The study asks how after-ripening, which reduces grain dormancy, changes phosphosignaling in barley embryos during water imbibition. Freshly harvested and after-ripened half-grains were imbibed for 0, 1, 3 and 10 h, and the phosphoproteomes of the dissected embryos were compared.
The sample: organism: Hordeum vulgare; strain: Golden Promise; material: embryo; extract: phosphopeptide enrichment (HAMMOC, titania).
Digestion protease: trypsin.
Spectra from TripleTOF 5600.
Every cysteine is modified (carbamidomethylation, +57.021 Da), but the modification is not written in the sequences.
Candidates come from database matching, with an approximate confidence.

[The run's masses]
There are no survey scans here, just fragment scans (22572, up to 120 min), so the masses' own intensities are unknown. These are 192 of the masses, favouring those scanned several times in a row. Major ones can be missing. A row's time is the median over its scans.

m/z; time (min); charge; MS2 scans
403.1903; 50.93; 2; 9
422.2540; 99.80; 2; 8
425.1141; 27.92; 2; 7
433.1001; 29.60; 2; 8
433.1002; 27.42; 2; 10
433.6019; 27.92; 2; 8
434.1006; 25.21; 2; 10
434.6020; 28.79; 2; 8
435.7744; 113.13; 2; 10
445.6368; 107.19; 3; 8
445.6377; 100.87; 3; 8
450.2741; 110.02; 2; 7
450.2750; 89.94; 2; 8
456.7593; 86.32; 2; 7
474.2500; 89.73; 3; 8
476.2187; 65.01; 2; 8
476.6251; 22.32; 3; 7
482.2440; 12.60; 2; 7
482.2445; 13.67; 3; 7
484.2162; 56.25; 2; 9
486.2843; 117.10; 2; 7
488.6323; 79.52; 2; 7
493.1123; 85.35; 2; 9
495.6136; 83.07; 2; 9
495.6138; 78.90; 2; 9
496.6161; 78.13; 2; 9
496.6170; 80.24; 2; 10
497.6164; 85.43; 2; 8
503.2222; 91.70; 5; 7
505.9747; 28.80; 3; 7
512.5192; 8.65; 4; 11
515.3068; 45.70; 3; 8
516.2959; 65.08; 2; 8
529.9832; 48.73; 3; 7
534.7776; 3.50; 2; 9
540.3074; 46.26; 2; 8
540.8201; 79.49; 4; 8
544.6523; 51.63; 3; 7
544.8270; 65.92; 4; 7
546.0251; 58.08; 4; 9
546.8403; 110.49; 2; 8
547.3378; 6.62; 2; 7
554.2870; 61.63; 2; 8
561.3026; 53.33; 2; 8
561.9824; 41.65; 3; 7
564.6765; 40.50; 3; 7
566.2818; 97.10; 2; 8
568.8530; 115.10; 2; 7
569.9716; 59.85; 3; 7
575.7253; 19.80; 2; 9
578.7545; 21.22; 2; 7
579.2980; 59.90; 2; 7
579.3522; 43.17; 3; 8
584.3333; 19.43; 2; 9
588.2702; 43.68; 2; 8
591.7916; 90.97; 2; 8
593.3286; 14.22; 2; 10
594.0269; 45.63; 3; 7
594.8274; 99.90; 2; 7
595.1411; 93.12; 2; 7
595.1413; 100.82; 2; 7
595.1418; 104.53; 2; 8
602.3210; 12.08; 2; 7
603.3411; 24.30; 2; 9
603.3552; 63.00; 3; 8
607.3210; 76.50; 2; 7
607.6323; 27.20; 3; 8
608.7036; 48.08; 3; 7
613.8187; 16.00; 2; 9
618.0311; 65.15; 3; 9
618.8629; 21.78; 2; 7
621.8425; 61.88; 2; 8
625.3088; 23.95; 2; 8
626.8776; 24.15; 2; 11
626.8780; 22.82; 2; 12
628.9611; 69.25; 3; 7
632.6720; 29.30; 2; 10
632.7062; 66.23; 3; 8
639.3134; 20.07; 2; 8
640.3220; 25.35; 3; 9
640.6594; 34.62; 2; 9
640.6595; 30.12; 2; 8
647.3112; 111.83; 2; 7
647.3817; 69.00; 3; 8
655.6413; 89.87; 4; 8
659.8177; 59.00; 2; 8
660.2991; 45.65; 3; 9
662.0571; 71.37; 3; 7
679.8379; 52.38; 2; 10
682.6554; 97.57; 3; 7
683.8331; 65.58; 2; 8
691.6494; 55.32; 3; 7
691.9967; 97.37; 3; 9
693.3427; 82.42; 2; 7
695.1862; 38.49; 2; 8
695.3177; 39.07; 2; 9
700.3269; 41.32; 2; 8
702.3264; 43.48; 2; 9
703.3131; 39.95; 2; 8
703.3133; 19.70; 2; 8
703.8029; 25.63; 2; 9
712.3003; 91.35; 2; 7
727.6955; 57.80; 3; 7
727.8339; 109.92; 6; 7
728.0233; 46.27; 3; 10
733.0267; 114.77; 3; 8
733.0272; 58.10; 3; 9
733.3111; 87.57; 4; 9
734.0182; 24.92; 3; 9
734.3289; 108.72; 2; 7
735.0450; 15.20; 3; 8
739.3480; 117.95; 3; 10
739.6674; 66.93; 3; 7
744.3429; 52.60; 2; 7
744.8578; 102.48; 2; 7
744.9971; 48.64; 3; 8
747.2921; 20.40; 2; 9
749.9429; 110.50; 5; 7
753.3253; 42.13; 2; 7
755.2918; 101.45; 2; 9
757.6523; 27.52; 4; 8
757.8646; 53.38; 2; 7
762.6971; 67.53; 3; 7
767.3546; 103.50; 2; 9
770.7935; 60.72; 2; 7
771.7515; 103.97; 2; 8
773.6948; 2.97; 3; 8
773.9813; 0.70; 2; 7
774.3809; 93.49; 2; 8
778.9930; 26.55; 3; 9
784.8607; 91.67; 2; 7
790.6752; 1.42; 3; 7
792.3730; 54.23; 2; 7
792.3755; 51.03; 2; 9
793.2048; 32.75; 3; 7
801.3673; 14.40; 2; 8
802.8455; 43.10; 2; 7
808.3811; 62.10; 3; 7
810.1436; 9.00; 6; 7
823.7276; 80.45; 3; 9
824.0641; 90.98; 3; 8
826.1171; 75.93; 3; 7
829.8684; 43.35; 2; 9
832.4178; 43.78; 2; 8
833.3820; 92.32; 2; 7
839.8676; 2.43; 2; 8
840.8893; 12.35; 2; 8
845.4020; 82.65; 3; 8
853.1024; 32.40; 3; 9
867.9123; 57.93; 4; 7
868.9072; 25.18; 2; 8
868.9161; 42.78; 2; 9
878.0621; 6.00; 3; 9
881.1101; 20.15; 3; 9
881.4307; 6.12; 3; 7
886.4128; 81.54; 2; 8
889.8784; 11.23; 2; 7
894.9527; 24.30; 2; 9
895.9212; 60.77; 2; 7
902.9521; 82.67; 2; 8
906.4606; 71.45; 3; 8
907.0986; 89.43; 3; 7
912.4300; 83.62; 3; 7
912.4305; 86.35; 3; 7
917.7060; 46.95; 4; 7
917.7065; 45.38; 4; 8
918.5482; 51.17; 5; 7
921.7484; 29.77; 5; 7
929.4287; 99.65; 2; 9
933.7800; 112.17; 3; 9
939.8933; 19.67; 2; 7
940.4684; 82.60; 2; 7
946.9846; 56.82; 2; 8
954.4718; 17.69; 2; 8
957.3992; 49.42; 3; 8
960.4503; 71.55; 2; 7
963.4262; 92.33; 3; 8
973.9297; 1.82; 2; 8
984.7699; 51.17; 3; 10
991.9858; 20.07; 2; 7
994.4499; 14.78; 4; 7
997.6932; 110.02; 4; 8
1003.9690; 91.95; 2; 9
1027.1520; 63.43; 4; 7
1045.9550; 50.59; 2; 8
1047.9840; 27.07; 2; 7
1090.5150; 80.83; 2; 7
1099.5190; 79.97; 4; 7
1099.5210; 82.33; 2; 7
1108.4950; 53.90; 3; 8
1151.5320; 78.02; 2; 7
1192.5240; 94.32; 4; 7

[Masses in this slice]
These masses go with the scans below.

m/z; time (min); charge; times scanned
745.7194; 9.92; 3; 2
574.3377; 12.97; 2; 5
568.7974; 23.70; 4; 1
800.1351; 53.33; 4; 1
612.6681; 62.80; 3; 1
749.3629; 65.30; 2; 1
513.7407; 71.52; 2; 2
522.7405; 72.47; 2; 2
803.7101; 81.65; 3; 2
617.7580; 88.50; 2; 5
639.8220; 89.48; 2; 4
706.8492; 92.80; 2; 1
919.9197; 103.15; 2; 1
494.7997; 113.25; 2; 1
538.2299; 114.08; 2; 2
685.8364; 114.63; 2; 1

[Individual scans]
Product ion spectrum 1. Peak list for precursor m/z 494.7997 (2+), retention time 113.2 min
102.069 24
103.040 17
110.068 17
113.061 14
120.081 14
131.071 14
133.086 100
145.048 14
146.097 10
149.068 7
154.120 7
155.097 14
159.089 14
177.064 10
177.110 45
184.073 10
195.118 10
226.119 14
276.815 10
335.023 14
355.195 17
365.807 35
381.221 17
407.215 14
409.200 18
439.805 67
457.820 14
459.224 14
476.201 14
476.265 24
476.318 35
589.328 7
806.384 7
ID: no reliable match

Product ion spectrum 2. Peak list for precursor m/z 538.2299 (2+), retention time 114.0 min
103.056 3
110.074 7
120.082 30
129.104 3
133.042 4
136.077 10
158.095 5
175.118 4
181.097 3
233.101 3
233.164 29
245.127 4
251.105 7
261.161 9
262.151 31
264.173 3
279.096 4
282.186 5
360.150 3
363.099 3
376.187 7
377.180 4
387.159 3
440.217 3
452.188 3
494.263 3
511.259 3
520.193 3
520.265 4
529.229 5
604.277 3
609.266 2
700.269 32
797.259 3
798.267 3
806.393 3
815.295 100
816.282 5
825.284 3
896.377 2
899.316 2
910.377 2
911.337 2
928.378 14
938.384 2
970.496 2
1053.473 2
ID: FLDYCDSR
Probability: 0.99
Competing matches: none close
Peaks accounted for:
* 120.082 = immonium F
* 133.042 = immonium C(cam)
* 136.077 = immonium Y
* 158.095 = y1-NH3
* 175.118 = y1
* 233.164 = a2
* 245.127 = y2-NH3
* 251.105 = internal DY-CO
* 261.161 = b2
* 262.151 = y2
* 279.096 = internal DY
* 360.150 = y3-NH3
* 363.099 = internal CDS
* 376.187 = b3
* 377.180 = y3
* 529.229 = p-H2O++
* 700.269 = y5
* 798.267 = y6-NH3
* 815.295 = y6
* 910.377 = y7-H2O
* 928.378 = y7

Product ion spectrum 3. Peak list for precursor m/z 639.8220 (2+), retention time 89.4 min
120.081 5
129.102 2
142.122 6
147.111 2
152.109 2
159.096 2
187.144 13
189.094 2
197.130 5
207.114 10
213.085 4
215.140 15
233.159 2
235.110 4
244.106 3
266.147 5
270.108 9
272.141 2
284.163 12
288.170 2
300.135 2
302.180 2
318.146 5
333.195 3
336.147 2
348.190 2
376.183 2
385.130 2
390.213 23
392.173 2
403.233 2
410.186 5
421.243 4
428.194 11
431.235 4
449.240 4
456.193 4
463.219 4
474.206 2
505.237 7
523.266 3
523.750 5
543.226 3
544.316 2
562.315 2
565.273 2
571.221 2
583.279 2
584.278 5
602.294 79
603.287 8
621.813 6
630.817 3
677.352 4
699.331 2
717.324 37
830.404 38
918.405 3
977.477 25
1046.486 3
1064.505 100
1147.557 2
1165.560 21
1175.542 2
ID: ITSFLDPDGWK
Probability: 0.99
Competing matches: none close
Peaks accounted for:
* 120.081 = immonium F
* 129.102 = y1-H2O
* 147.111 = y1
* 187.144 = a2
* 197.130 = b2-H2O
* 207.114 = internal SF-CO
* 213.085 = internal DP
* 215.140 = b2
* 235.110 = internal SF
* 270.108 = internal PDG
* 284.163 = b3-H2O
* 333.195 = y2
* 348.190 = internal SFL
* 390.213 = y3
* 421.243 = a4
* 431.235 = b4-H2O
* 449.240 = b4
* 463.219 = internal SFLD
* 505.237 = y4
* 523.750 = y9-H2O++
* 544.316 = b5-H2O
* 562.315 = b5
* 583.279 = y10++
* 584.278 = y5-H2O
* 602.294 = y5
* 630.817 = p-H2O++
* 677.352 = b6
* 717.324 = y6
* 830.404 = y7
* 977.477 = y8
* 1046.486 = y9-H2O
* 1064.505 = y9
* 1147.557 = y10-H2O
* 1165.560 = y10

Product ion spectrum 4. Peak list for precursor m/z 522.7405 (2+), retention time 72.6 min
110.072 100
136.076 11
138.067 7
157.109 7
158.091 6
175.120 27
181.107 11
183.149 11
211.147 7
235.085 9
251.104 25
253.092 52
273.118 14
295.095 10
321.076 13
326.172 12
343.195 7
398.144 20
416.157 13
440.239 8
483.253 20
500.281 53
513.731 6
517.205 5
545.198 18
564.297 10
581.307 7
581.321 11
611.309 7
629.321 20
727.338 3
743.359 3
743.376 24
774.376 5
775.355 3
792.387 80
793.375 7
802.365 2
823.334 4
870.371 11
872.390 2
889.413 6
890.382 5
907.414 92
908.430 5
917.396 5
ID: HDYEPLDR
Probability: 0.99
Competing matches: none close
Peaks accounted for:
* 110.072 = immonium H
* 136.076 = immonium Y
* 157.109 = y1-H2O
* 158.091 = y1-NH3
* 175.120 = y1
* 235.085 = b2-H2O
* 253.092 = b2
* 273.118 = y2-NH3
* 326.172 = internal PLD
* 398.144 = b3-H2O
* 416.157 = b3
* 483.253 = y4-NH3
* 500.281 = y4
* 513.731 = p-H2O++
* 517.205 = a4
* 545.198 = b4
* 611.309 = y5-H2O
* 629.321 = y5
* 774.376 = y6-H2O
* 775.355 = y6-NH3
* 792.387 = y6
* 870.371 = b7
* 889.413 = y7-H2O
* 890.382 = y7-NH3
* 907.414 = y7

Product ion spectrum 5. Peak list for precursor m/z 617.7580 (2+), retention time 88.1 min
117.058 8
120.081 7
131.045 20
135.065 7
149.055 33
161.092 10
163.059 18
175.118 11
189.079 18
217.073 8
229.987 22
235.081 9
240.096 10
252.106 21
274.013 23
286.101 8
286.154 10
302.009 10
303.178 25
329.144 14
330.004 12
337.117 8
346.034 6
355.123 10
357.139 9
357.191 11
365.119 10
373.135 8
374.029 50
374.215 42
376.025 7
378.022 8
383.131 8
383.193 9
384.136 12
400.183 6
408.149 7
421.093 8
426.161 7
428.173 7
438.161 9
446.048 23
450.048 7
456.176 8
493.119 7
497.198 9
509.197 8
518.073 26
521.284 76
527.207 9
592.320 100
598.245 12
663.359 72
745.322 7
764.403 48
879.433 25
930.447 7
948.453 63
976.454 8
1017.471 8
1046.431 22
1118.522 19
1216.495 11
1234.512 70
ID: TSS(ph)DTAAFAGAR
Probability: 0.95
Competing matches: none close
Peaks accounted for:
* 120.081 = immonium F
* 161.092 = a2
* 175.118 = y1
* 286.154 = y3-NH3
* 303.178 = y3
* 357.191 = y4-NH3
* 373.135 = b4-H3PO4
* 374.215 = y4
* 521.284 = y5
* 592.320 = y6
* 663.359 = y7
* 764.403 = y8
* 879.433 = y9
* 948.453 = y10-H3PO4
* 1046.431 = y10
* 1234.512 = p

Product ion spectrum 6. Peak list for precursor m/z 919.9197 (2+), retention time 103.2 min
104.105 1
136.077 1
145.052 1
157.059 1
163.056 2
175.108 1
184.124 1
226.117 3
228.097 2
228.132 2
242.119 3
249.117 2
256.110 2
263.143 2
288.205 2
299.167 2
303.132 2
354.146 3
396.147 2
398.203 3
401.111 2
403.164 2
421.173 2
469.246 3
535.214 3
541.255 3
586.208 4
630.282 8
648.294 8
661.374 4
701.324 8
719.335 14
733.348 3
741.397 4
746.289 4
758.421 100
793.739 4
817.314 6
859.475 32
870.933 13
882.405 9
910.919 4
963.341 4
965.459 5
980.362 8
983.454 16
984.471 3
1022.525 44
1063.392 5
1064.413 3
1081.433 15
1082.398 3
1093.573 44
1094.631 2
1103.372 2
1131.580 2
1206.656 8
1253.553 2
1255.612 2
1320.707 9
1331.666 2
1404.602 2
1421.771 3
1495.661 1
ID: S(ph)YSTNLAYTPPEFLR
Probability: 0.75
Competing matches: SYS(ph)TNLAYTPPEFLR 0.15
Localization is not certain.
Peaks accounted for, assuming the first:
* 136.077 = immonium Y
* 288.205 = y2
* 303.132 = internal STN
* 421.173 = b4-H3PO4
* 535.214 = b5-H3PO4
* 648.294 = b6-H3PO4
* 661.374 = y5
* 719.335 = b7-H3PO4
* 741.397 = y6-NH3
* 746.289 = b6
* 758.421 = y6
* 817.314 = b7
* 859.475 = y7
* 870.933 = p-H3PO4++
* 882.405 = b8-H3PO4
* 910.919 = p-H2O++
* 963.341 = b8-NH3
* 980.362 = b8
* 983.454 = b9-H3PO4
* 1022.525 = y8
* 1063.392 = b9-H2O
* 1064.413 = b9-NH3
* 1081.433 = b9
* 1093.573 = y9
* 1206.656 = y10
* 1320.707 = y11
* 1404.602 = b12
* 1421.771 = y12

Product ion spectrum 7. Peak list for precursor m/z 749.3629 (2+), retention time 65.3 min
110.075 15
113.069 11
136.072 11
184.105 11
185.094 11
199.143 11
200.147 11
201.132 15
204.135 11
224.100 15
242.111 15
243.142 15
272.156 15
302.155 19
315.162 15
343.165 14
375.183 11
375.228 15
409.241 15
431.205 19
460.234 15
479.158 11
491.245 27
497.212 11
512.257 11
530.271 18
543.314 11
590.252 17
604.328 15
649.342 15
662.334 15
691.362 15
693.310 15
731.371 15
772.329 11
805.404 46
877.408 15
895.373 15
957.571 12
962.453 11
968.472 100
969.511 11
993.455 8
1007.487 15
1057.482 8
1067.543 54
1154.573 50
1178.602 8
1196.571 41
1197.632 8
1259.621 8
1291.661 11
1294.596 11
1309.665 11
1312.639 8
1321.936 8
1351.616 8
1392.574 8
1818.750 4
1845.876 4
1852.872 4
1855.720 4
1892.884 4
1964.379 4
ID: GMLEVYNSLSAEGK
Probability: 0.99
Competing matches: none close
Peaks accounted for:
* 204.135 = y2
* 302.155 = b3
* 315.162 = y3-H2O
* 491.245 = y5
* 512.257 = b5-H2O
* 530.271 = b5
* 604.328 = y6
* 691.362 = y7
* 805.404 = y8
* 968.472 = y9
* 1007.487 = b9
* 1067.543 = y10
* 1196.571 = y11
* 1291.661 = y12-H2O
* 1294.596 = b12
* 1309.665 = y12
* 1351.616 = b13

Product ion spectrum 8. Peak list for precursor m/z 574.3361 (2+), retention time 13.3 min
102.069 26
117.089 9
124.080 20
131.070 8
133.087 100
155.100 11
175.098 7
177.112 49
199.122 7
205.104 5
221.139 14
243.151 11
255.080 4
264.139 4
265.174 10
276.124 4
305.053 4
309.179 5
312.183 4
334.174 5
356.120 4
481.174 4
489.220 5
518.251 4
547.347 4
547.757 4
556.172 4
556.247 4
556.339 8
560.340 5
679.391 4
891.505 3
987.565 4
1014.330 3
ID: unknown

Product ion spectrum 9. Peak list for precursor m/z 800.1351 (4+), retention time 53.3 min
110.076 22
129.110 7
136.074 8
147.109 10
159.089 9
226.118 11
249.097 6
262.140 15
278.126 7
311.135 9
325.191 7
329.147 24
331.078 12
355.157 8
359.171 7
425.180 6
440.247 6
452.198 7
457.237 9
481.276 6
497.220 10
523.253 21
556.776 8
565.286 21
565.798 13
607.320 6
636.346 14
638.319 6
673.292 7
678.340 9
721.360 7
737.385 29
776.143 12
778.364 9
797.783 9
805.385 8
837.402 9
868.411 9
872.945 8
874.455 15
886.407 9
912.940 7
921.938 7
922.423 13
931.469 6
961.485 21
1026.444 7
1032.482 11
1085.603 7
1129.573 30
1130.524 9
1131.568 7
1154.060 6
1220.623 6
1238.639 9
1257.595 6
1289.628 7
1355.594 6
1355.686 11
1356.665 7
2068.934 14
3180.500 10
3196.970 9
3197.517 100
ID: EAQWAT(ph)AQRTLHGLQAPEPASHTLFNDK
Probability: 0.65
Competing matches: EAQWATAQRT(ph)LHGLQAPEPASHTLFNDK 0.25
Localization is not certain.
Peaks accounted for, assuming the first:
* 159.089 = immonium W
* 262.140 = y2
* 311.135 = b3-H2O
* 329.147 = b3
* 497.220 = b4-H2O
* 523.253 = y4
* 556.776 = y10-NH3++
* 565.286 = y10++
* 607.320 = internal PASHTL
* 636.346 = y5
* 678.340 = y12++
* 737.385 = y6
* 868.411 = b8-H3PO4
* 872.945 = b16-H3PO4++
* 874.455 = y7
* 886.407 = b15++
* 912.940 = b16-H2O++
* 921.938 = b16++
* 931.469 = y17++
* 961.485 = y8
* 1129.573 = y10
* 1154.060 = b21-NH3++
* 1238.639 = b11-H3PO4
* 1355.686 = y12
* 2068.934 = b18
* 3197.517 = p

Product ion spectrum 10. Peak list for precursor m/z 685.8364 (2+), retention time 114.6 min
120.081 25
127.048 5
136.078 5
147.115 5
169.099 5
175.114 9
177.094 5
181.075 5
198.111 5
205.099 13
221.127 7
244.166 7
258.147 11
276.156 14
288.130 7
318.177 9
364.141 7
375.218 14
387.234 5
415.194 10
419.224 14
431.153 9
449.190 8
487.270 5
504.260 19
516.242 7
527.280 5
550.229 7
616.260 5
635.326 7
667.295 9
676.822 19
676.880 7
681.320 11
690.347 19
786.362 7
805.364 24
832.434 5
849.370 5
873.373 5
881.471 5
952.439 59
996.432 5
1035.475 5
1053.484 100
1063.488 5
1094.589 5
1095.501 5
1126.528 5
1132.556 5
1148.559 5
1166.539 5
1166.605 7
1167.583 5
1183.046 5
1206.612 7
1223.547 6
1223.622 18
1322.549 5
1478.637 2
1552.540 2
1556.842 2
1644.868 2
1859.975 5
ID: FGLTFDWEVEK
Probability: 0.99
Competing matches: none close
Peaks accounted for:
* 120.081 = immonium F
* 147.115 = y1
* 205.099 = b2
* 258.147 = y2-H2O
* 276.156 = y2
* 318.177 = b3
* 375.218 = y3
* 415.194 = internal WEV
* 419.224 = b4
* 431.153 = internal DWE
* 504.260 = y4
* 550.229 = internal TFDW
* 676.822 = p-H2O++
* 681.320 = b6
* 690.347 = y5
* 805.364 = y6
* 849.370 = b7-H2O
* 952.439 = y7
* 996.432 = b8
* 1035.475 = y8-H2O
* 1053.484 = y8
* 1095.501 = b9
* 1148.559 = y9-H2O

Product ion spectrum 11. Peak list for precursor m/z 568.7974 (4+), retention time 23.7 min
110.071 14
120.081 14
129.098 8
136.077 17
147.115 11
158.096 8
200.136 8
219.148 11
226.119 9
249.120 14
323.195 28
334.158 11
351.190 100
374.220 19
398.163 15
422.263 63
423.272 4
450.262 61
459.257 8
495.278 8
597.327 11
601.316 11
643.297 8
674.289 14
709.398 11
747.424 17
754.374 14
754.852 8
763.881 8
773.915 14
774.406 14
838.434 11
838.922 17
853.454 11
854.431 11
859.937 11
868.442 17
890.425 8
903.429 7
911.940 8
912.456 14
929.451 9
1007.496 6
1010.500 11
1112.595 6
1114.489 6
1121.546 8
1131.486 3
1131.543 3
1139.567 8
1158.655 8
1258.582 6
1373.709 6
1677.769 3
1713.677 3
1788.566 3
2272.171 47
ID: RGHVFEEMQRPGTPLYNIK
Probability: 0.99
Competing matches: none close
Peaks accounted for:
* 110.071 = immonium H
* 120.081 = immonium F
* 136.077 = immonium Y
* 147.115 = y1
* 323.195 = a3
* 334.158 = b3-NH3
* 351.190 = b3
* 374.220 = y6++
* 422.263 = a4
* 450.262 = b4
* 597.327 = b5
* 709.398 = y12++
* 754.374 = b13-H2O++
* 754.852 = b13-NH3++
* 773.915 = y13++
* 838.434 = y14++
* 859.937 = b15-NH3++
* 868.442 = b15++
* 1114.489 = b9
* 1158.655 = y10
* 2272.171 = p

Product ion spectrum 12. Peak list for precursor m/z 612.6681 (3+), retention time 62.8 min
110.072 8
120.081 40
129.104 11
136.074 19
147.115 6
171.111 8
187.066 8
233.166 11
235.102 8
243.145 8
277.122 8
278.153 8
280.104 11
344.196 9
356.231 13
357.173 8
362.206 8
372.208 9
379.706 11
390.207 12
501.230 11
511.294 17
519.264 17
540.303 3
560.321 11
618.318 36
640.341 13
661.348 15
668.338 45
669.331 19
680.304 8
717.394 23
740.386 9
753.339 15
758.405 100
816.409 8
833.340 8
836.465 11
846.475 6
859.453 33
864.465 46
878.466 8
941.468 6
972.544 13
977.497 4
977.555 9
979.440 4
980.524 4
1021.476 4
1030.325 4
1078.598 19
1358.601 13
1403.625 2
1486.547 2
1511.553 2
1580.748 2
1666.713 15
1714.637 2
ID: GGKFEVVFITPTGEQVK
Probability: 0.99
Competing matches: none close
Peaks accounted for:
* 120.081 = immonium F
* 129.104 = y1-H2O
* 147.115 = y1
* 243.145 = b3
* 344.196 = internal FIT-H2O
* 356.231 = y3-H2O
* 362.206 = internal FIT
* 372.208 = b4-H2O
* 379.706 = y7++
* 390.207 = b4
* 519.264 = b5
* 618.318 = b6
* 661.348 = y6
* 717.394 = b7
* 740.386 = y7-H2O
* 758.405 = y7
* 836.465 = a8
* 859.453 = y8
* 864.465 = b8
* 972.544 = y9
* 977.555 = b9
* 1078.598 = b10

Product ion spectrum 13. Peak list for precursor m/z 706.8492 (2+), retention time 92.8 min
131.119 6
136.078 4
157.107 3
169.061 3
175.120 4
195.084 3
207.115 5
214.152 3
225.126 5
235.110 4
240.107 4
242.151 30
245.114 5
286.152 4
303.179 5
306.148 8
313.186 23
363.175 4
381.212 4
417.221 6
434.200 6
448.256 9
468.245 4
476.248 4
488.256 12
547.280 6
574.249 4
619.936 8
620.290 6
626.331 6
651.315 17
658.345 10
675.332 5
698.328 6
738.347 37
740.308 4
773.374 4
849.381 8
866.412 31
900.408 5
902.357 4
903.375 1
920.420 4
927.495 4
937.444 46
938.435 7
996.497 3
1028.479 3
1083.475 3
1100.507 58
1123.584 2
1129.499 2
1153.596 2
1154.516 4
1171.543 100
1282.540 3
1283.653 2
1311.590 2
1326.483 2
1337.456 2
ID: LQAYAQSYANQR
Probability: 0.99
Competing matches: none close
Peaks accounted for:
* 136.078 = immonium Y
* 157.107 = y1-H2O
* 175.120 = y1
* 214.152 = a2
* 225.126 = b2-NH3
* 242.151 = b2
* 286.152 = y2-NH3
* 303.179 = y2
* 313.186 = b3
* 417.221 = y3
* 434.200 = internal QAYA
* 448.256 = a4
* 476.248 = b4
* 488.256 = y4
* 547.280 = b5
* 651.315 = y5
* 698.328 = p-NH3++
* 738.347 = y6
* 849.381 = y7-NH3
* 866.412 = y7
* 920.420 = y8-NH3
* 937.444 = y8
* 996.497 = b9
* 1083.475 = y9-NH3
* 1100.507 = y9
* 1154.516 = y10-NH3
* 1171.543 = y10

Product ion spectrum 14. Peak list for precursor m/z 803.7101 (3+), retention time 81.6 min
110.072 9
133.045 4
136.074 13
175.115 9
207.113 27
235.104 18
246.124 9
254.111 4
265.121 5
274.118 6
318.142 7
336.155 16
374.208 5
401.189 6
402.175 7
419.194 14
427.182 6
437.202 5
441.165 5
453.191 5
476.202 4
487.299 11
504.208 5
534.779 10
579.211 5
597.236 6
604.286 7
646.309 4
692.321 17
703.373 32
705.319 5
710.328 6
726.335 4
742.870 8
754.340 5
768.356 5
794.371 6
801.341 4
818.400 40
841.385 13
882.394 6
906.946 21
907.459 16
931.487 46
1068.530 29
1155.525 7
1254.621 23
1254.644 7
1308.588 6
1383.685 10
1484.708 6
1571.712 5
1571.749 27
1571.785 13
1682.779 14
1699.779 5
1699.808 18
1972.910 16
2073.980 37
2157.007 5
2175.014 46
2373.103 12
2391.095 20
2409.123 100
ID: AYTTCLQSTEWHIDSELAAGR
Probability: 0.99
Competing matches: none close
Peaks accounted for:
* 110.072 = immonium H
* 133.045 = immonium C(cam)
* 136.074 = immonium Y
* 207.113 = a2
* 235.104 = b2
* 265.121 = internal YT
* 318.142 = b3-H2O
* 336.155 = b3
* 374.208 = y4
* 401.189 = y8-NH3++
* 419.194 = b4-H2O
* 437.202 = b4
* 453.191 = internal EWH
* 487.299 = y5
* 504.208 = internal STEW
* 534.779 = y10++
* 597.236 = b5
* 703.373 = y7
* 710.328 = b6
* 742.870 = y13++
* 818.400 = y8
* 841.385 = y15-H2O++
* 906.946 = y16++
* 931.487 = y9
* 1068.530 = y10
* 1254.621 = y11
* 1383.685 = y12
* 1484.708 = y13
* 1571.749 = y14
* 1682.779 = y15-NH3
* 1699.808 = y15
* 1972.910 = y17
* 2073.980 = y18
* 2157.007 = y19-H2O
* 2175.014 = y19
* 2409.123 = p

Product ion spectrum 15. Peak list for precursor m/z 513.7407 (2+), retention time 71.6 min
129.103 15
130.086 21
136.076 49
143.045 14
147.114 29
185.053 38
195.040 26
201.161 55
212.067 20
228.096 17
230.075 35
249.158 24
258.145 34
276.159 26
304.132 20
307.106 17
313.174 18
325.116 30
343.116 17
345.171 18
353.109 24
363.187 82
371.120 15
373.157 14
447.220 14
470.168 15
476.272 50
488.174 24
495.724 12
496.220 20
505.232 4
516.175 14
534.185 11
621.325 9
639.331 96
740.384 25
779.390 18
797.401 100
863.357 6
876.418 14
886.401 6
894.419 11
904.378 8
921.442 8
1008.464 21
ID: DNGTYLSEK
Probability: 0.99
Competing matches: none close
Peaks accounted for:
* 129.103 = y1-H2O
* 130.086 = y1-NH3
* 136.076 = immonium Y
* 147.114 = y1
* 212.067 = b2-H2O
* 230.075 = b2
* 258.145 = y2-H2O
* 276.159 = y2
* 345.171 = y3-H2O
* 363.187 = y3
* 371.120 = b4-NH3
* 447.220 = y8-H2O++
* 476.272 = y4
* 505.232 = p-NH3++
* 534.185 = b5-NH3
* 621.325 = y5-H2O
* 639.331 = y5
* 740.384 = y6
* 779.390 = y7-H2O
* 797.401 = y7
* 863.357 = b8-NH3
* 894.419 = y8-NH3

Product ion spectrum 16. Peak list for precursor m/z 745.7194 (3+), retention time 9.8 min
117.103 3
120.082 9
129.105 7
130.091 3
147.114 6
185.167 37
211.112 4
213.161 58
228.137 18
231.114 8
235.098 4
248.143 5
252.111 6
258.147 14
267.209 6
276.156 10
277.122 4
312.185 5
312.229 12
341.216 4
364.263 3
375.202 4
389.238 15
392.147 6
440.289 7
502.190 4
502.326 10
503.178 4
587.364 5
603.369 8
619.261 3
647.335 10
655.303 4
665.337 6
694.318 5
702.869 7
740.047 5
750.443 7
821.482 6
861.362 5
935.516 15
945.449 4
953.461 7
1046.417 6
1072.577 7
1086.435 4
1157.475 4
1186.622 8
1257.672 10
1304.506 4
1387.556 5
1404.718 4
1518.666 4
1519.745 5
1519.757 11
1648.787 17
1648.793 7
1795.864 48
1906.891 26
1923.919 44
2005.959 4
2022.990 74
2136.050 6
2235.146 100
ID: VLVQFEDFANHNAFTLLEK
Probability: 0.99
Competing matches: none close
Peaks accounted for:
* 120.082 = immonium F
* 147.114 = y1
* 185.167 = a2
* 213.161 = b2
* 228.137 = internal VQ
* 252.111 = internal NH
* 258.147 = y2-H2O
* 276.156 = y2
* 312.229 = b3
* 341.216 = internal LVQ
* 375.202 = internal VQF
* 389.238 = y3
* 392.147 = internal FED
* 440.289 = b4
* 502.326 = y4
* 587.364 = b5
* 603.369 = y5
* 702.869 = y12++
* 740.047 = p-NH3+++
* 750.443 = y6
* 821.482 = y7
* 935.516 = y8
* 953.461 = y16-H2O++
* 1072.577 = y9
* 1186.622 = y10
* 1257.672 = y11
* 1404.718 = y12
* 1519.757 = y13
* 1648.793 = y14
* 1795.864 = y15
* 1906.891 = y16-NH3
* 1923.919 = y16
* 2005.959 = y17-NH3
* 2022.990 = y17
* 2136.050 = y18
* 2235.146 = p

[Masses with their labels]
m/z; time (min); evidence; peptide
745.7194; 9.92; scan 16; VLVQFEDFANHNAFTLLEK
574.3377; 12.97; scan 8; unlabelled
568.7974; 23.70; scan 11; RGHVFEEMQRPGTPLYNIK
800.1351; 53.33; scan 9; EAQWAT(ph)AQRTLHGLQAPEPASHTLFNDK (site uncertain)
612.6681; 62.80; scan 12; GGKFEVVFITPTGEQVK
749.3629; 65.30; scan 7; GMLEVYNSLSAEGK
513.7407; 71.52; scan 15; DNGTYLSEK
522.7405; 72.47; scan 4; HDYEPLDR
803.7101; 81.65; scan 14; AYTTCLQSTEWHIDSELAAGR
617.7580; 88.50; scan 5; TSS(ph)DTAAFAGAR
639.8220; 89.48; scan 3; ITSFLDPDGWK
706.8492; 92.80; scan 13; LQAYAQSYANQR
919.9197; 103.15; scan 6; S(ph)YSTNLAYTPPEFLR (site uncertain)
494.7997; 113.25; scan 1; unlabelled
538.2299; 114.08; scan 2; FLDYCDSR
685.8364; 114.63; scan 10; FGLTFDWEVEK